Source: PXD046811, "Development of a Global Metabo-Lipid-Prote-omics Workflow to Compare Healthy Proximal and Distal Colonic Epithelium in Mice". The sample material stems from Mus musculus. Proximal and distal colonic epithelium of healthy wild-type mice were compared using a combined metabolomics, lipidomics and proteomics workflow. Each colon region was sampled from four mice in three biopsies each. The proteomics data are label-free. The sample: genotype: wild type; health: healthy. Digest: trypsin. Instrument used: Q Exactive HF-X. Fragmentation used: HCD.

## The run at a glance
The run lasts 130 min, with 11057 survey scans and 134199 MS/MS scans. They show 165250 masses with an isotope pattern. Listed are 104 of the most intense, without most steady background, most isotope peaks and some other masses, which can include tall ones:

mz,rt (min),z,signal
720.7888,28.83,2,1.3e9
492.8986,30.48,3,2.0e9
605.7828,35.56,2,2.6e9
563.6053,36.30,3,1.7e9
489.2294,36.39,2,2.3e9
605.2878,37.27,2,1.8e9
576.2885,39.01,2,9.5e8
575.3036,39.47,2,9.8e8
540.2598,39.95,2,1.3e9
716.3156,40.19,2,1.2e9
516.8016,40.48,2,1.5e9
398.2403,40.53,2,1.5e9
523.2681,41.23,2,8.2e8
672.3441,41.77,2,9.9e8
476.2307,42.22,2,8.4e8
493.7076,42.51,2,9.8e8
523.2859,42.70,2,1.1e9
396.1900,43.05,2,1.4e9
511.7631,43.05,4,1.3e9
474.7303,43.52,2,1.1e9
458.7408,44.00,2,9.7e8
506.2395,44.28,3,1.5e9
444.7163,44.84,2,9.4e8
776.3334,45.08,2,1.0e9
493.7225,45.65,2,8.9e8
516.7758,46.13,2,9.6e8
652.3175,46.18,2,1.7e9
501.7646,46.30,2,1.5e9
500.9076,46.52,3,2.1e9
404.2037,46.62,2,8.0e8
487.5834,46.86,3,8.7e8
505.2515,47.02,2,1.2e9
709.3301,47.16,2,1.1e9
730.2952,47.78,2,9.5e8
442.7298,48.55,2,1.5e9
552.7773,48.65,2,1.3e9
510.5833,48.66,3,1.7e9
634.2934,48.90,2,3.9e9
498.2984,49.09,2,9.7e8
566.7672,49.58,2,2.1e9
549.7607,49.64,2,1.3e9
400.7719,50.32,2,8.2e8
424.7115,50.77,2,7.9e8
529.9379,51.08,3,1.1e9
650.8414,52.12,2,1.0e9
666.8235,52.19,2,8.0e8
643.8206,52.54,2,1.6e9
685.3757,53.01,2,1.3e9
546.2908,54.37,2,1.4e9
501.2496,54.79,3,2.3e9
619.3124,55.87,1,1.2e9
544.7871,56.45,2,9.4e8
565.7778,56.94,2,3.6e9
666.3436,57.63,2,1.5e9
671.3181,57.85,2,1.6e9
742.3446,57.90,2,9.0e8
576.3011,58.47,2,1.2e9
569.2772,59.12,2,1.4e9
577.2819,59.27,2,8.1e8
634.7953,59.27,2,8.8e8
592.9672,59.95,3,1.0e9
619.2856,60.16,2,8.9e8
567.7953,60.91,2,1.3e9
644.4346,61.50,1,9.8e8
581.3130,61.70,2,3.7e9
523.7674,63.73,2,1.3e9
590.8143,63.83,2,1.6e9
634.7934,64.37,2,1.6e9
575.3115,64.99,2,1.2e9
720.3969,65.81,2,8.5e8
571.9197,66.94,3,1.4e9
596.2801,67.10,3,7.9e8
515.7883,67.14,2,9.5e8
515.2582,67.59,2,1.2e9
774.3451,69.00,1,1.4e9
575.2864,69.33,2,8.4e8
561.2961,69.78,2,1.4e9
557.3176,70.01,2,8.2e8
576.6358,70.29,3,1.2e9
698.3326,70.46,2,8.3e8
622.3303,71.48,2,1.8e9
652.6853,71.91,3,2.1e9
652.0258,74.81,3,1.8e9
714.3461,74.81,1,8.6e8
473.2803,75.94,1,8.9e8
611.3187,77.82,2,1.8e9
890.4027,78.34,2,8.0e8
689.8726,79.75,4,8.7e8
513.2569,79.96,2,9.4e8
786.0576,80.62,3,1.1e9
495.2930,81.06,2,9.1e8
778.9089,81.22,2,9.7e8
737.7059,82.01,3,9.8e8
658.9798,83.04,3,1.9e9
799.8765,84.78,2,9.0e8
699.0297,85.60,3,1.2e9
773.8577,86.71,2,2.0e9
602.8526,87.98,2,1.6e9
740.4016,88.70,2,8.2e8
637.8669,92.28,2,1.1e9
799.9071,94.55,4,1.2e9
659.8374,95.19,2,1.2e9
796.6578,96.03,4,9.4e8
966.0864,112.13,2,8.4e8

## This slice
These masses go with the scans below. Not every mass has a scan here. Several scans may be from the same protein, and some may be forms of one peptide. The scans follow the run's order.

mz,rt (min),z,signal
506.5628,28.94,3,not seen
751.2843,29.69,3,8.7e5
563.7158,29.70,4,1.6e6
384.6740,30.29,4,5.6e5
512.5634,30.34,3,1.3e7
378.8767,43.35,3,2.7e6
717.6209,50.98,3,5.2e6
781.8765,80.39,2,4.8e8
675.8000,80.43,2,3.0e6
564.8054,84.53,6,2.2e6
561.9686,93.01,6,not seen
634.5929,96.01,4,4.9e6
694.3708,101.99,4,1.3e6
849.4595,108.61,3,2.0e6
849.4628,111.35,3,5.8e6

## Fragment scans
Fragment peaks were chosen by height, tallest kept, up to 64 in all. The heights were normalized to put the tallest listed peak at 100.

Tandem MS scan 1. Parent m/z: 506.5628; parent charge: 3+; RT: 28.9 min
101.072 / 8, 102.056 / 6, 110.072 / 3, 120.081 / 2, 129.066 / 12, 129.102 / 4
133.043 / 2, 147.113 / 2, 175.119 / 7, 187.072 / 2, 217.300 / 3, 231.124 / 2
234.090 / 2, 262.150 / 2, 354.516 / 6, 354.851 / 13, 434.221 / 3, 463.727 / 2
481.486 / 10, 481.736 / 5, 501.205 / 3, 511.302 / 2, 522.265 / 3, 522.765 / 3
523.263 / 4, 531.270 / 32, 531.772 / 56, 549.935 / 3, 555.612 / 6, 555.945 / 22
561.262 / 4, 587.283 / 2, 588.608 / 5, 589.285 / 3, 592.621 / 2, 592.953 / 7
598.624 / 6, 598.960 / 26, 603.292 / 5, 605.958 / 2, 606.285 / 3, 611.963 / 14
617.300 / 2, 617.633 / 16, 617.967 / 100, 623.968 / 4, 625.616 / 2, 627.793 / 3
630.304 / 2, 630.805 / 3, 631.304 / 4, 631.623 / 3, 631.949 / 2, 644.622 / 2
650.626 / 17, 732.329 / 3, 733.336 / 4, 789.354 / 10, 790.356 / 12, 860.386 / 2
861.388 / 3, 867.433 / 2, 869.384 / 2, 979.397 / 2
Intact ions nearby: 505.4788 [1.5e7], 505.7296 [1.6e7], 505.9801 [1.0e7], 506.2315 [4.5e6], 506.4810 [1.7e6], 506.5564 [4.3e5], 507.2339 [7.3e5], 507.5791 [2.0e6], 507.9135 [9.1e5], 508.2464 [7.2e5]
Proposed peptide: no reliable match

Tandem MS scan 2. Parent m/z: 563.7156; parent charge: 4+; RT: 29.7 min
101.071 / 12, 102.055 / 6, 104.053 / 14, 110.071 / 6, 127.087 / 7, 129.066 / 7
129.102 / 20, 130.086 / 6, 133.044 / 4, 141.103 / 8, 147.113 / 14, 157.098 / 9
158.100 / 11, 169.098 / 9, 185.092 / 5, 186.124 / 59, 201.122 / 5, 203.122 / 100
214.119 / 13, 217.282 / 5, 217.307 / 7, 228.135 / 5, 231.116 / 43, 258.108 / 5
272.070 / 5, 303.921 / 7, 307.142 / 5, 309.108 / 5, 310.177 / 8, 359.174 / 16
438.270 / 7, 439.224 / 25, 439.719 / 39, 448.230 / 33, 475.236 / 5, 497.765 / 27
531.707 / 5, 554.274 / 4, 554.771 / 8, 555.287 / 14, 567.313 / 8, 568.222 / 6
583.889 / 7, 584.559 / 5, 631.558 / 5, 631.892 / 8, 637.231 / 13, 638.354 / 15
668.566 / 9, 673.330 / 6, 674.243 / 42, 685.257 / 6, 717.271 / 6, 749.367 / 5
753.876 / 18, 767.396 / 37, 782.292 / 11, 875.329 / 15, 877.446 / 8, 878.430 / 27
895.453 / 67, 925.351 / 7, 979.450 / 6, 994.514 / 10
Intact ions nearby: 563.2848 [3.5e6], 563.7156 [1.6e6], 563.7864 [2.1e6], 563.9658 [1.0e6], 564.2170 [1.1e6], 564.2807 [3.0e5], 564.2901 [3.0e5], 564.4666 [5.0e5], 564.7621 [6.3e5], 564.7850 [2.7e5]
Proposed peptide: NVEC(cam)GEGHFC(cam)HDNQTC(cam)C(cam)K - 99%
Protein: Progranulin (Grn, P28798)
Fragment annotation:
y1 147.113
y2 307.142
y4 568.222
y7 925.351
y8²⁺ 531.707
y10²⁺ 685.257
y12²⁺ 782.292
y14²⁺ 875.329
y14³⁺ 583.889
y15³⁺ 637.231
b2 214.119
y1-H2O 129.102
y1-NH3 130.086
a2 186.124
imm Q 101.071
imm E 102.055
imm H 110.071
imm C(cam) 133.044

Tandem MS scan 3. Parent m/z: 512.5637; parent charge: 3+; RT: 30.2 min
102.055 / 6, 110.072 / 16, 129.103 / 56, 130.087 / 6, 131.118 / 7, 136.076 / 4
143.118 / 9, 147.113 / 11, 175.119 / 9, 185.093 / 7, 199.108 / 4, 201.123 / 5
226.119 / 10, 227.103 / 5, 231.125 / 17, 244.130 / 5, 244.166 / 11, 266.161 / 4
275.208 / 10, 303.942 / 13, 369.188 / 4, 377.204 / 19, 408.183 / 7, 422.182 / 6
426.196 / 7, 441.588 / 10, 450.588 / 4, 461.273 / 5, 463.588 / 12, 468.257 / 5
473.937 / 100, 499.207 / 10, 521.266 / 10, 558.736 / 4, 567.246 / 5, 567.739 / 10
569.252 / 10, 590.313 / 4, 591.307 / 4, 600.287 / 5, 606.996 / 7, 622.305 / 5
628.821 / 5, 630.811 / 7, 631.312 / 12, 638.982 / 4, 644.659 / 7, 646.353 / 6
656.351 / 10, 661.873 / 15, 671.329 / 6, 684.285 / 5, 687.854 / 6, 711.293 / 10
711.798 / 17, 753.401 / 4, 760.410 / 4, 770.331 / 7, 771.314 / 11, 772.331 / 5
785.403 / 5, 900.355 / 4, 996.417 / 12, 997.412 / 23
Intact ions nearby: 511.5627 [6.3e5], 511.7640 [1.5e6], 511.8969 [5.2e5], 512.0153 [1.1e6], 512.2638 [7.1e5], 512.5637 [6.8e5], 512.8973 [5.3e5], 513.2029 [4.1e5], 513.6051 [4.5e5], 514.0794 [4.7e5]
Proposed peptide: IC(cam)KHPESN(deam)FC(cam)SR - 98%
Protein: Alcohol dehydrogenase 1 (Adh1, P00329)
Fragment annotation:
y1 175.119
y3 422.182
y4 569.252
y5 684.285
y6 771.314
y7 900.355
y8 997.412
y8²⁺ 499.207
y9²⁺ 567.739
y11²⁺ 711.798
y9-H2O²⁺ 558.736
b4-H2O 521.266
internal-C(cam)KH 426.196
imm E 102.055
imm H 110.072

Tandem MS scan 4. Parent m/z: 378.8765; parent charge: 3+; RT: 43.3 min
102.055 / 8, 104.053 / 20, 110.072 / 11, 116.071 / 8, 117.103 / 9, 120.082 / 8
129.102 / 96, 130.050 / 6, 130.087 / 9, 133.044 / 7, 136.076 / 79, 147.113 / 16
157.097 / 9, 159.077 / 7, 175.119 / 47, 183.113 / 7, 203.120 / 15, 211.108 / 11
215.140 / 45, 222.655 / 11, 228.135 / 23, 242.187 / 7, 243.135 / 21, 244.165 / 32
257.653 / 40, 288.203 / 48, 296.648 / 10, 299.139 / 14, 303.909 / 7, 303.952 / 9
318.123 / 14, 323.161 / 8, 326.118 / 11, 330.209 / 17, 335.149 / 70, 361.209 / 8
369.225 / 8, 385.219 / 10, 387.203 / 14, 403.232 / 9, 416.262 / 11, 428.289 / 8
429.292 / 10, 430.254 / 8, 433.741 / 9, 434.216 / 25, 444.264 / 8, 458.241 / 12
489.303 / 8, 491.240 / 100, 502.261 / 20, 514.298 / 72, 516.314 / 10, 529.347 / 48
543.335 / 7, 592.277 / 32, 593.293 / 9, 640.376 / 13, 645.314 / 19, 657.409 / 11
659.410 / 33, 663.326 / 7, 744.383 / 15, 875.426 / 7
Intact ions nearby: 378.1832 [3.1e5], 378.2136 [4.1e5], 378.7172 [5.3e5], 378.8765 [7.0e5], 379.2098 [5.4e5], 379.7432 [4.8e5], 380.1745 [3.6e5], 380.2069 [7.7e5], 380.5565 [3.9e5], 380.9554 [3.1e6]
Proposed peptide: IKMVATGVC(cam)R - 99%
Protein: Alcohol dehydrogenase 1 (Adh1, P00329)
Fragment annotation:
y1 175.119
y2 335.149
y3 434.216
y4 491.240
y5²⁺ 296.648
y6 663.326
b2 242.187
b5 543.335
y2-NH3 318.123
y6-H2O 645.314
y6-H2O²⁺ 323.161
y7-H2O 744.383
y8-H2O 875.426
y9-H2O²⁺ 502.261
imm M 104.053
imm C(cam) 133.044

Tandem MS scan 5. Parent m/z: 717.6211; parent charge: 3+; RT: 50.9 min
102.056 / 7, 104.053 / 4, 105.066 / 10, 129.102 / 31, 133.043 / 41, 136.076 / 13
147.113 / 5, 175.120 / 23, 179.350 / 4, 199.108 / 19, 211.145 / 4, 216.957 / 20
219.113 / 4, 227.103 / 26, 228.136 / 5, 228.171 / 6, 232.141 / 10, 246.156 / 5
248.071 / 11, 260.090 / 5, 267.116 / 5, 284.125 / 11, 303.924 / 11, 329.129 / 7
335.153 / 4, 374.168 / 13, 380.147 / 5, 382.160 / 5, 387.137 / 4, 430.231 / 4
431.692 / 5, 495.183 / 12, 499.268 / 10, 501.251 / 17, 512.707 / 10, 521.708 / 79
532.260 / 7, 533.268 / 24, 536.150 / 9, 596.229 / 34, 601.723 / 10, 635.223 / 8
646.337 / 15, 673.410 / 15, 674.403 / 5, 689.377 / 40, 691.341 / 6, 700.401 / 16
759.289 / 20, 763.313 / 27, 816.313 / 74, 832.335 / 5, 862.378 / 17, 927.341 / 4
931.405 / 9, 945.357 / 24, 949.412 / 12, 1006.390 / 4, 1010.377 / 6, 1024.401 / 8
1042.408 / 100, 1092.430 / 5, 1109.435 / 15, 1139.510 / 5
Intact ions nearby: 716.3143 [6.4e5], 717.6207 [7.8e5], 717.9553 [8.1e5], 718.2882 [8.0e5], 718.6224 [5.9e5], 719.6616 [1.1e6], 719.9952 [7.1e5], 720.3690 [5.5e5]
Proposed peptide: VKC(cam)DMEVSC(cam)PEGYTC(cam)C(cam)R - 99%
Protein: Progranulin (Grn, P28798)
Fragment annotation:
y1 175.120
y2 335.153
y3 495.183
y4 596.229
y5 759.289
y5²⁺ 380.147
y6 816.313
y7 945.357
y8 1042.408
y8²⁺ 521.708
y9²⁺ 601.723
b2 228.171
b6 763.313
b6²⁺ 382.160
b7 862.378
b7²⁺ 431.692
b8 949.412
b9 1109.435
y7-H2O 927.341
y8-H2O 1024.401
y8-H2O²⁺ 512.707
b2-NH3 211.145
b8-H2O 931.405
internal-PE-CO 199.108
internal-PE 227.103
internal-SC(cam) 248.071
internal-PEG 284.125
internal-C(cam)PE 387.137
internal-C(cam)DME 536.150
imm E 102.056
imm M 104.053
imm C(cam) 133.043
imm Y 136.076

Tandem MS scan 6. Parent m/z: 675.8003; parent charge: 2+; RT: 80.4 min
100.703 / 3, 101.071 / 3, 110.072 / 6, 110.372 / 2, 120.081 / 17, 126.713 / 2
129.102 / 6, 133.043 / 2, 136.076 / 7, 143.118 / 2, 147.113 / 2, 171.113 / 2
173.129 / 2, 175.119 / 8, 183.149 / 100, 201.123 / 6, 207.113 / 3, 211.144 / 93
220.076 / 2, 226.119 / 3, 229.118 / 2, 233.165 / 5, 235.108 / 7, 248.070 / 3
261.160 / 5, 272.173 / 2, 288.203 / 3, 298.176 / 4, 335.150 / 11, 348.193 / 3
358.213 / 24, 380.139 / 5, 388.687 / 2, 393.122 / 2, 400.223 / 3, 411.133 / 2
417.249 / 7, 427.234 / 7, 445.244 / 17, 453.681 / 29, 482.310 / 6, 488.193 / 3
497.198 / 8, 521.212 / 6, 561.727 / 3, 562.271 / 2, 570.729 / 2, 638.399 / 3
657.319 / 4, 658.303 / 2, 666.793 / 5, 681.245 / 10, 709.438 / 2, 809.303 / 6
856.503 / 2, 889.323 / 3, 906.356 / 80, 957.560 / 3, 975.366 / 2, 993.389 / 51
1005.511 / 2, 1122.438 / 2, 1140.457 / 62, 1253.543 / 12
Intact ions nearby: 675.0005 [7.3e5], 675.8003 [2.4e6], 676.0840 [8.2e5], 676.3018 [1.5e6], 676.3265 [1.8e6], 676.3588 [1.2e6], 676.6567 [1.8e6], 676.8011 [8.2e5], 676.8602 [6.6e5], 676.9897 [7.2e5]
Proposed peptide: PLFSPQC(cam)GEC(cam)R - 99%
Protein: Alcohol dehydrogenase 1 (Adh1, P00329)
Fragment annotation:
y1 175.119
y2 335.150
y4 521.212
y5 681.245
y6 809.303
y7 906.356
y7²⁺ 453.681
y8 993.389
y8²⁺ 497.198
y9 1140.457
y9²⁺ 570.729
y10 1253.543
b2 211.144
b3 358.213
b4 445.244
y7-NH3 889.323
y8-H2O²⁺ 488.193
y9-H2O 1122.438
y9-H2O²⁺ 561.727
b4-H2O 427.234
a2 183.149
a4 417.249
p-H2O²⁺ 666.793
internal-FS-CO 207.113
internal-PQ 226.119
internal-LF-CO 233.165
internal-FS 235.108
internal-LF 261.160
internal-LFS 348.193
imm Q 101.071
imm F 120.081
imm C(cam) 133.043

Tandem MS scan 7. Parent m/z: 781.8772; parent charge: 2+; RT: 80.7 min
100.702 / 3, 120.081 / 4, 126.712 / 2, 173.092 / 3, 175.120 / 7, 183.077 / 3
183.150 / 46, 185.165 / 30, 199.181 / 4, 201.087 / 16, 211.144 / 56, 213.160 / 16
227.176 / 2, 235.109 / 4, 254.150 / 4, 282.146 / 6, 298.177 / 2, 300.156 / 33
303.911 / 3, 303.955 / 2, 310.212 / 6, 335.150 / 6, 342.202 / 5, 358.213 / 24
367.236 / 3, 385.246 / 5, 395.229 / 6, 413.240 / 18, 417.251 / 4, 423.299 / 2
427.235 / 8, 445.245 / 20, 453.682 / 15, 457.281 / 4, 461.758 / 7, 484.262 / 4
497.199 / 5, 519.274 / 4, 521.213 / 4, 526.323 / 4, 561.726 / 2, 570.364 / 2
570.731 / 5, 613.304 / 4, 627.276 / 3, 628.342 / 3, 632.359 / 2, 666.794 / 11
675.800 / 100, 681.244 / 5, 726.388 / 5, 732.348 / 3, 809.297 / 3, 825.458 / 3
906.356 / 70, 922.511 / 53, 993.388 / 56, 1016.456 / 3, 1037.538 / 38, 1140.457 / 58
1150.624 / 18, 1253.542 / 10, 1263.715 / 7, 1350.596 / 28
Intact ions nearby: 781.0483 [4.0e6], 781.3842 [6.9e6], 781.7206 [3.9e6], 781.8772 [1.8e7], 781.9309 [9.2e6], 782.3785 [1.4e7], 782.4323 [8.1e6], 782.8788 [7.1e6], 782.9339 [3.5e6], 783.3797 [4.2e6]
Compared with scan 6, the neutral mass is about 212.15 Da heavier. Shared peaks include that scan's y6, y7, y7²⁺, y8, y8²⁺, y9, y9²⁺ and y10. Moved by the same mass: scan 6's b2 to 423.299 (b4 here), b3 to 570.364 (b5 here).
Proposed peptide: VIPLFSPQC(cam)GEC(cam)R - 99%
Protein: Alcohol dehydrogenase 1 (Adh1, P00329)
Fragment annotation:
y1 175.120
y2 335.150
y4 521.213
y5 681.244
y6 809.297
y7 906.356
y7²⁺ 453.682
y8 993.388
y8²⁺ 497.199
y9 1140.457
y9²⁺ 570.731
y10 1253.542
y10²⁺ 627.276
y11 1350.596
y11²⁺ 675.800
y12²⁺ 732.348
b2 213.160
b3 310.212
b4 423.299
b5 570.364
y9-H2O²⁺ 561.726
y11-H2O²⁺ 666.794
a2 185.165
internal-IP-CO 183.150
internal-IP 211.144
internal-FS 235.109
internal-PLF 358.213
internal-PLFS 445.245
imm F 120.081

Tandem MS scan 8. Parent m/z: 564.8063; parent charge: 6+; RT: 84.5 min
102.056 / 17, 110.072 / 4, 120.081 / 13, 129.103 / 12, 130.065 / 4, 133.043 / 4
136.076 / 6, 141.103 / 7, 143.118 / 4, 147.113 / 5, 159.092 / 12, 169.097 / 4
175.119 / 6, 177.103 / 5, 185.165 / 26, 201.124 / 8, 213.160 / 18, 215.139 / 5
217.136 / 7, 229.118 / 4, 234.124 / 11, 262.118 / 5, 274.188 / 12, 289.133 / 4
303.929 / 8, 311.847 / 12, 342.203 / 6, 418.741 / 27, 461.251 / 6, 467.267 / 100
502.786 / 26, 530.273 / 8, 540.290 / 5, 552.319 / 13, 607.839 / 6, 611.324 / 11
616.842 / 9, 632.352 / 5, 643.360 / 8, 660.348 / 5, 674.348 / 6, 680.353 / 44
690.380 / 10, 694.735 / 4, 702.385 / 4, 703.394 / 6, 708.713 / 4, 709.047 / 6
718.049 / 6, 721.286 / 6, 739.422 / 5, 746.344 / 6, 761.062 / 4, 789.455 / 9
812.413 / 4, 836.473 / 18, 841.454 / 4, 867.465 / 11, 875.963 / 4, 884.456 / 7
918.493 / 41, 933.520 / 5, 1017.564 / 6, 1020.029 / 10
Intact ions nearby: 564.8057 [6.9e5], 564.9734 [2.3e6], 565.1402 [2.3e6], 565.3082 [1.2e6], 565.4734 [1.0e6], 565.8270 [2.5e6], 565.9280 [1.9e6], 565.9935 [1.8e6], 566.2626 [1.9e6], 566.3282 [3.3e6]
Proposed peptide: C(cam)KAAVLWELHKPFTIEDIEVAPPKAHEVR - 98%
Protein: Alcohol dehydrogenase 1 (Adh1, P00329)
Fragment annotation:
y1 175.119
y2 274.188
y4 540.290
y5 611.324
y6 739.422
y7 836.473
y7²⁺ 418.741
y8 933.520
y8²⁺ 467.267
y8³⁺ 311.847
y9²⁺ 502.786
y10²⁺ 552.319
y11²⁺ 616.842
b2 289.133
b5 530.273
b6 643.360
b14²⁺ 841.454
b17²⁺ 1020.029
b17³⁺ 680.353
b18³⁺ 718.049
b19³⁺ 761.062
y11-H2O²⁺ 607.839
b7-NH3 812.413
b11-NH3²⁺ 660.348
a1 133.043
internal-AP-CO 141.103
internal-AP 169.097
internal-VL-CO 185.165
internal-DI-CO 201.124
internal-VL 213.160
internal-TI 215.139
internal-DI 229.118
internal-IEV 342.203
imm E 102.056
imm H 110.072
imm F 120.081
imm W 159.092

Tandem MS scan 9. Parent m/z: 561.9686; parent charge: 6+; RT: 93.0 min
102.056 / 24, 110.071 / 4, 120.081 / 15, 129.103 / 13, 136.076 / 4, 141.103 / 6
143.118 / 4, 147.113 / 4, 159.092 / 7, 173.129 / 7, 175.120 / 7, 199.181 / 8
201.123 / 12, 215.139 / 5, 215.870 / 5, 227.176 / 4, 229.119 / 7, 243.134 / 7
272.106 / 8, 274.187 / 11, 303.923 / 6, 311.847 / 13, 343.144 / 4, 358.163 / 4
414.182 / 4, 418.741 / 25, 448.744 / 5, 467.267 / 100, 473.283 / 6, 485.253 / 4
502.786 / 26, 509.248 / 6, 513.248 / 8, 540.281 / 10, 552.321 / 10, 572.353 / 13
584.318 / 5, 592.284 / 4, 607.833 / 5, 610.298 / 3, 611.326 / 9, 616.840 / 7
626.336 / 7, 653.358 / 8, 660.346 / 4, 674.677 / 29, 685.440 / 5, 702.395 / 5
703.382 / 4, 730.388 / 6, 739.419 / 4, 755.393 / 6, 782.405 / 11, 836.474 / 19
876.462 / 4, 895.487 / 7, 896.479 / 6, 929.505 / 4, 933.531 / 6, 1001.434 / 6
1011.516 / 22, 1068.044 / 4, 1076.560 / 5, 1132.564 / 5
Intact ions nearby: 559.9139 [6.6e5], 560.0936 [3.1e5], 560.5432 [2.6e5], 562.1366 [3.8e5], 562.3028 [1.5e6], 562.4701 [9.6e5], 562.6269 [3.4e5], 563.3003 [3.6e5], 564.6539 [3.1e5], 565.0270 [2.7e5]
Against scan 8, this peptide measures about 17.03 Da lighter. Shared peaks include that scan's y7, y7²⁺, y8, y8²⁺, y8³⁺, y9²⁺, y10²⁺ and y11²⁺. Shifted by that mass, divided by the ion's charge: that scan's b2 to 272.106, b5 to 513.248, b6 to 626.336, b17²⁺ to 1011.516, b17³⁺ to 674.677.
Proposed peptide: C(pyrocam)KAAVLWELHKPFTIEDIEVAPPKAHEVR - 75%
Protein: Alcohol dehydrogenase 1 (Adh1, P00329), if the peptide is right
Fragment annotation:
y1 175.120
y2 274.187
y4 540.281
y5 611.326
y6 739.419
y7 836.474
y7²⁺ 418.741
y8 933.531
y8²⁺ 467.267
y8³⁺ 311.847
y9²⁺ 502.786
y10²⁺ 552.321
y11²⁺ 616.840
b2 272.106
b3 343.144
b4 414.182
b5 513.248
b6 626.336
b11²⁺ 660.346
b13²⁺ 782.405
b17²⁺ 1011.516
b17³⁺ 674.677
b18²⁺ 1068.044
b19²⁺ 1132.564
b19³⁺ 755.393
y11-H2O²⁺ 607.833
a5 485.253
internal-DI-CO 201.123
internal-TI 215.139
internal-DI 229.119
internal-EL 243.134
internal-IED 358.163
imm E 102.056
imm H 110.071
imm F 120.081
imm W 159.092

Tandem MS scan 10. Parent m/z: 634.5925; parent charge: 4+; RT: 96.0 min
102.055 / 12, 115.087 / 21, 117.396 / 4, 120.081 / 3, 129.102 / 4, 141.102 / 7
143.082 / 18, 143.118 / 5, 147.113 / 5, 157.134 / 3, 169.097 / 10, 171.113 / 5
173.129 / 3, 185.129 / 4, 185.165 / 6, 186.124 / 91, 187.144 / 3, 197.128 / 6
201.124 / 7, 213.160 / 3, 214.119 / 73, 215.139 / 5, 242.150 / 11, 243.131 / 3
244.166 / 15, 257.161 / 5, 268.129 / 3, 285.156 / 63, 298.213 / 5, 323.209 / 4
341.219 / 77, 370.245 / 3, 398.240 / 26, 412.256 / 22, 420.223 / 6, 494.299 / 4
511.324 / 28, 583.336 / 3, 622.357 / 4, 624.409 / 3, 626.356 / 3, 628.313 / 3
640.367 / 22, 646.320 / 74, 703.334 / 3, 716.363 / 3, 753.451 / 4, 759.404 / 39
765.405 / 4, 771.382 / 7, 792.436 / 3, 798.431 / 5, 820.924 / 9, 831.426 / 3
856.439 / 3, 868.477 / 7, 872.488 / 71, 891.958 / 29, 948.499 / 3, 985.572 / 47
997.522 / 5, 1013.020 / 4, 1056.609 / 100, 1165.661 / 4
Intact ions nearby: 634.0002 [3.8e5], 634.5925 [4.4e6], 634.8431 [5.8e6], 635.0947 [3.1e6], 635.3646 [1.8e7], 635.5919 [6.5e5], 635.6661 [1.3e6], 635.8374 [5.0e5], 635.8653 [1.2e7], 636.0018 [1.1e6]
Proposed peptide: AAVLW(diox)ELHKPFTIEDIEVAPPK - 80%
Protein: Alcohol dehydrogenase 1 (Adh1, P00329), if the peptide is right
Fragment annotation:
y1 147.113
y2 244.166
y3 341.219
y3²⁺ 171.113
y4 412.256
y5 511.324
y6 640.367
y7 753.451
y8 868.477
y9 997.522
y14²⁺ 792.436
y19³⁺ 765.405
y20³⁺ 798.431
b2 143.082
b3 242.150
b15²⁺ 891.958
b16²⁺ 948.499
b17²⁺ 1013.020
y1-H2O 129.102
y3-H2O 323.209
y5-NH3 494.299
y6-H2O 622.357
a2 115.087
internal-PFTIED 703.334
imm E 102.055
imm F 120.081

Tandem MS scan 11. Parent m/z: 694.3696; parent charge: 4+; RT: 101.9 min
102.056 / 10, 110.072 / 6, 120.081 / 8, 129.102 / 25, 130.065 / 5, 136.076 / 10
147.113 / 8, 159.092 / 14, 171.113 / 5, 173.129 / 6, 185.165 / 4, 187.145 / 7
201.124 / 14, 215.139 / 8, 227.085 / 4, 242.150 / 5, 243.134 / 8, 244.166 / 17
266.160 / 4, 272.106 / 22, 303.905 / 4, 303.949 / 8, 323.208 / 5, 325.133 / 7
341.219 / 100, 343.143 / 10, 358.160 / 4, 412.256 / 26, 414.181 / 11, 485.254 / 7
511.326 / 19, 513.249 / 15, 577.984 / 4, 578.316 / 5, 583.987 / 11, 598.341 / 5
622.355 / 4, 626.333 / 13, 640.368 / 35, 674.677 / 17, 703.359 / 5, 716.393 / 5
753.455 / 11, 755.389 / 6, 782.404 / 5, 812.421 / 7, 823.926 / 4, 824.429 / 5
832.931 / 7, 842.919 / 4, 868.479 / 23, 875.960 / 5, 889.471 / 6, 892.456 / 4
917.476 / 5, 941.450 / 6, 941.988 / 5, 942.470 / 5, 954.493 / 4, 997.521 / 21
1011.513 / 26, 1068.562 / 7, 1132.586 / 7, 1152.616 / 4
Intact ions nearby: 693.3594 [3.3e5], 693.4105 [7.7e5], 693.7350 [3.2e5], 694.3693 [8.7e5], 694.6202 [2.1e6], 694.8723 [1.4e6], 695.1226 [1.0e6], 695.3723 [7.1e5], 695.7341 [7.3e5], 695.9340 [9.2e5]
Proposed peptide: C(pyrocam)KAAVLWELHKPFTIEDIEVAPPK - 75%
Protein: Alcohol dehydrogenase 1 (Adh1, P00329), if the peptide is right
Fragment annotation:
y1 147.113
y2 244.166
y3 341.219
y3²⁺ 171.113
y4 412.256
y5 511.326
y6 640.368
y7 753.455
y8 868.479
y9 997.521
b2 272.106
b3 343.143
b4 414.181
b5 513.249
b6 626.333
b7 812.421
b8 941.450
b13²⁺ 782.404
b14²⁺ 832.931
b15²⁺ 889.471
b17²⁺ 1011.513
b17³⁺ 674.677
b19²⁺ 1132.586
b19³⁺ 755.389
y1-H2O 129.102
y3-H2O 323.208
y6-H2O 622.355
b3-H2O 325.133
b14-H2O²⁺ 823.926
b14-NH3²⁺ 824.429
a5 485.254
a6 598.341
internal-TI-CO 187.145
internal-TI 215.139
internal-AAV 242.150
internal-EL 243.134
internal-HK 266.160
internal-IED 358.160
imm E 102.056
imm H 110.072
imm F 120.081
imm W 159.092

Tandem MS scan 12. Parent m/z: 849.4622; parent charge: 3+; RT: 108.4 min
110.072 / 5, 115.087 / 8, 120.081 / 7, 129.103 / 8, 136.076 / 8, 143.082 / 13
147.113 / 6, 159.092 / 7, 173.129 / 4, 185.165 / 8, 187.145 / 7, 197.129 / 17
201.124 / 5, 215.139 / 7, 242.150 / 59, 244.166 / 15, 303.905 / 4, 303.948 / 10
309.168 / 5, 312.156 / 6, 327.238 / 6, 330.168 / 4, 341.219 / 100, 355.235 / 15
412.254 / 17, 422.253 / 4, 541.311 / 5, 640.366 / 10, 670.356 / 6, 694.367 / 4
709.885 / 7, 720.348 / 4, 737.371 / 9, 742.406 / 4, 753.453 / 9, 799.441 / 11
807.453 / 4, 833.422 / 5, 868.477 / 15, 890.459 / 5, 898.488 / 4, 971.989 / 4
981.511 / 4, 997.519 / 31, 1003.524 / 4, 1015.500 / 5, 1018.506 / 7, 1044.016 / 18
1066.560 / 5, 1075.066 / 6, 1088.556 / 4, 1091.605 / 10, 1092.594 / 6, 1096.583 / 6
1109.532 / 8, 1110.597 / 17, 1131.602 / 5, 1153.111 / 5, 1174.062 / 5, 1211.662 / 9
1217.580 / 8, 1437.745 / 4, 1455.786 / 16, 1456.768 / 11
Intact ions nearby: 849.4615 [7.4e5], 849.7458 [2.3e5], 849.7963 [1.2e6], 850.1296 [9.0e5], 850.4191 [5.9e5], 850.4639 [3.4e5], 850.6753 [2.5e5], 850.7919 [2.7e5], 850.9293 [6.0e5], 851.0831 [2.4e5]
Proposed peptide: AAVLWELHK(carb)PFTIEDIEVAPPK - 90%
Protein: Alcohol dehydrogenase 1 (Adh1, P00329)
Fragment annotation:
y1 147.113
y2 244.166
y3 341.219
y4 412.254
y6 640.366
y7 753.453
y8 868.477
y9 997.519
y10 1110.597
y11 1211.662
y13 1455.786
y17²⁺ 1003.524
y18²⁺ 1096.583
y19²⁺ 1153.111
b2 143.082
b3 242.150
b4 355.235
b5 541.311
b6 670.356
b9 1091.605
y1-H2O 129.103
y10-H2O 1092.594
y13-H2O 1437.745
b12-H2O²⁺ 709.885
a2 115.087
a4 327.238
internal-TI-CO 187.145
internal-TI-H2O 197.129
internal-TI 215.139
internal-HK(carb) 309.168
internal-LHK(carb) 422.253
imm H 110.072
imm F 120.081
imm W 159.092

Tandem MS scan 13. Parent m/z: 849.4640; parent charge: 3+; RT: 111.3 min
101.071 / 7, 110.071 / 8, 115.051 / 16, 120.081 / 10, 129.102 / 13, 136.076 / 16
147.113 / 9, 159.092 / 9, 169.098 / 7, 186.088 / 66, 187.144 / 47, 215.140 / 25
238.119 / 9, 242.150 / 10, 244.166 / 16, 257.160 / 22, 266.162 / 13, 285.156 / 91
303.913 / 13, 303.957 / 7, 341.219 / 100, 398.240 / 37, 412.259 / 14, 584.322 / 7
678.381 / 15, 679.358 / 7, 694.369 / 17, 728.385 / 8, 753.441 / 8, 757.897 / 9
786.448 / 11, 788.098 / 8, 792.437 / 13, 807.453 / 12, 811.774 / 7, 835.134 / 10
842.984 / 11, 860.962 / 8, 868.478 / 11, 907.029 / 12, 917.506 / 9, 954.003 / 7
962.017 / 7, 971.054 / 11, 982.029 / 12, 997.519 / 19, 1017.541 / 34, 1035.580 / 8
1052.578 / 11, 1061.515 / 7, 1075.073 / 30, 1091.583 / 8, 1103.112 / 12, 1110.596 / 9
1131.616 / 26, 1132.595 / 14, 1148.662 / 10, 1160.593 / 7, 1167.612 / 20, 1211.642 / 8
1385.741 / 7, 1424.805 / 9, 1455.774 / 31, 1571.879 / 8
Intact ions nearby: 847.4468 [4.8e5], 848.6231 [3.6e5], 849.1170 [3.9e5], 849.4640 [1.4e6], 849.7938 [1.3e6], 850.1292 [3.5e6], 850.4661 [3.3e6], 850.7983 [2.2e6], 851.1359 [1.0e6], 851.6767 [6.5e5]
The same precursor as scan 12, but 3 min later. A modification may sit on another residue here, which would move the fragments between the two sites. Recurring here: that scan's y3, y4, y7, y8, y9, y10, y11 and y13.
Proposed peptide: (carb)-AAVLWELHKPFTIEDIEVAPPK - 85%
Protein: Alcohol dehydrogenase 1 (Adh1, P00329)
Fragment annotation:
y1 147.113
y2 244.166
y3 341.219
y4 412.259
y7 753.441
y8 868.478
y9 997.519
y10 1110.596
y11 1211.642
y13 1455.774
y13²⁺ 728.385
y14²⁺ 792.437
y15²⁺ 860.962
y16²⁺ 917.506
y17²⁺ 982.029
y18²⁺ 1075.073
y19²⁺ 1131.616
b1 115.051
b2 186.088
b3 285.156
b4 398.240
b5 584.322
b9 1091.583
b16²⁺ 954.003
y1-H2O 129.102
a3 257.160
internal-AP 169.098
internal-TI-CO 187.144
internal-TI 215.140
internal-HK 266.162
imm H 110.071
imm F 120.081
imm W 159.092

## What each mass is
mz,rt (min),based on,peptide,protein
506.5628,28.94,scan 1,unassigned,-
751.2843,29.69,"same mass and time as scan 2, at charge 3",NVEC(cam)GEGHFC(cam)HDNQTC(cam)C(cam)K,Grn
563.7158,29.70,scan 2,NVEC(cam)GEGHFC(cam)HDNQTC(cam)C(cam)K,Grn
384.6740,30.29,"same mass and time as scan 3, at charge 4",IC(cam)KHPESN(deam)FC(cam)SR,Adh1
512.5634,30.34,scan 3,IC(cam)KHPESN(deam)FC(cam)SR,Adh1
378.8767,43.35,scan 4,IKMVATGVC(cam)R,Adh1
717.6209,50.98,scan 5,VKC(cam)DMEVSC(cam)PEGYTC(cam)C(cam)R,Grn
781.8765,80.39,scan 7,VIPLFSPQC(cam)GEC(cam)R,Adh1
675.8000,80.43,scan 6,PLFSPQC(cam)GEC(cam)R,Adh1
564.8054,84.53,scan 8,C(cam)KAAVLWELHKPFTIEDIEVAPPKAHEVR,Adh1
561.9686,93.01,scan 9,C(pyrocam)KAAVLWELHKPFTIEDIEVAPPKAHEVR (uncertain),"Adh1, if the peptide is right"
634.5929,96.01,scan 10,AAVLW(diox)ELHKPFTIEDIEVAPPK (uncertain),"Adh1, if the peptide is right"
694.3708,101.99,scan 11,C(pyrocam)KAAVLWELHKPFTIEDIEVAPPK (uncertain),"Adh1, if the peptide is right"
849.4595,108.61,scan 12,AAVLWELHK(carb)PFTIEDIEVAPPK,Adh1
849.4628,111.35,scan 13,(carb)-AAVLWELHKPFTIEDIEVAPPK,Adh1

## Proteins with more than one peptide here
- Scans 2 and 5: 2 peptides of Progranulin (Grn, P28798). These scans cover residues 280-296 and 514-531 of its 589 residues.
- Scans 3, 4, 6, 7, 8, 12 and 13: 6 peptides of Alcohol dehydrogenase 1 (Adh1, P00329). These scans cover residues 10-48 and 90-114 of its 375 residues. Scans 9, 10 and 11 may belong here too.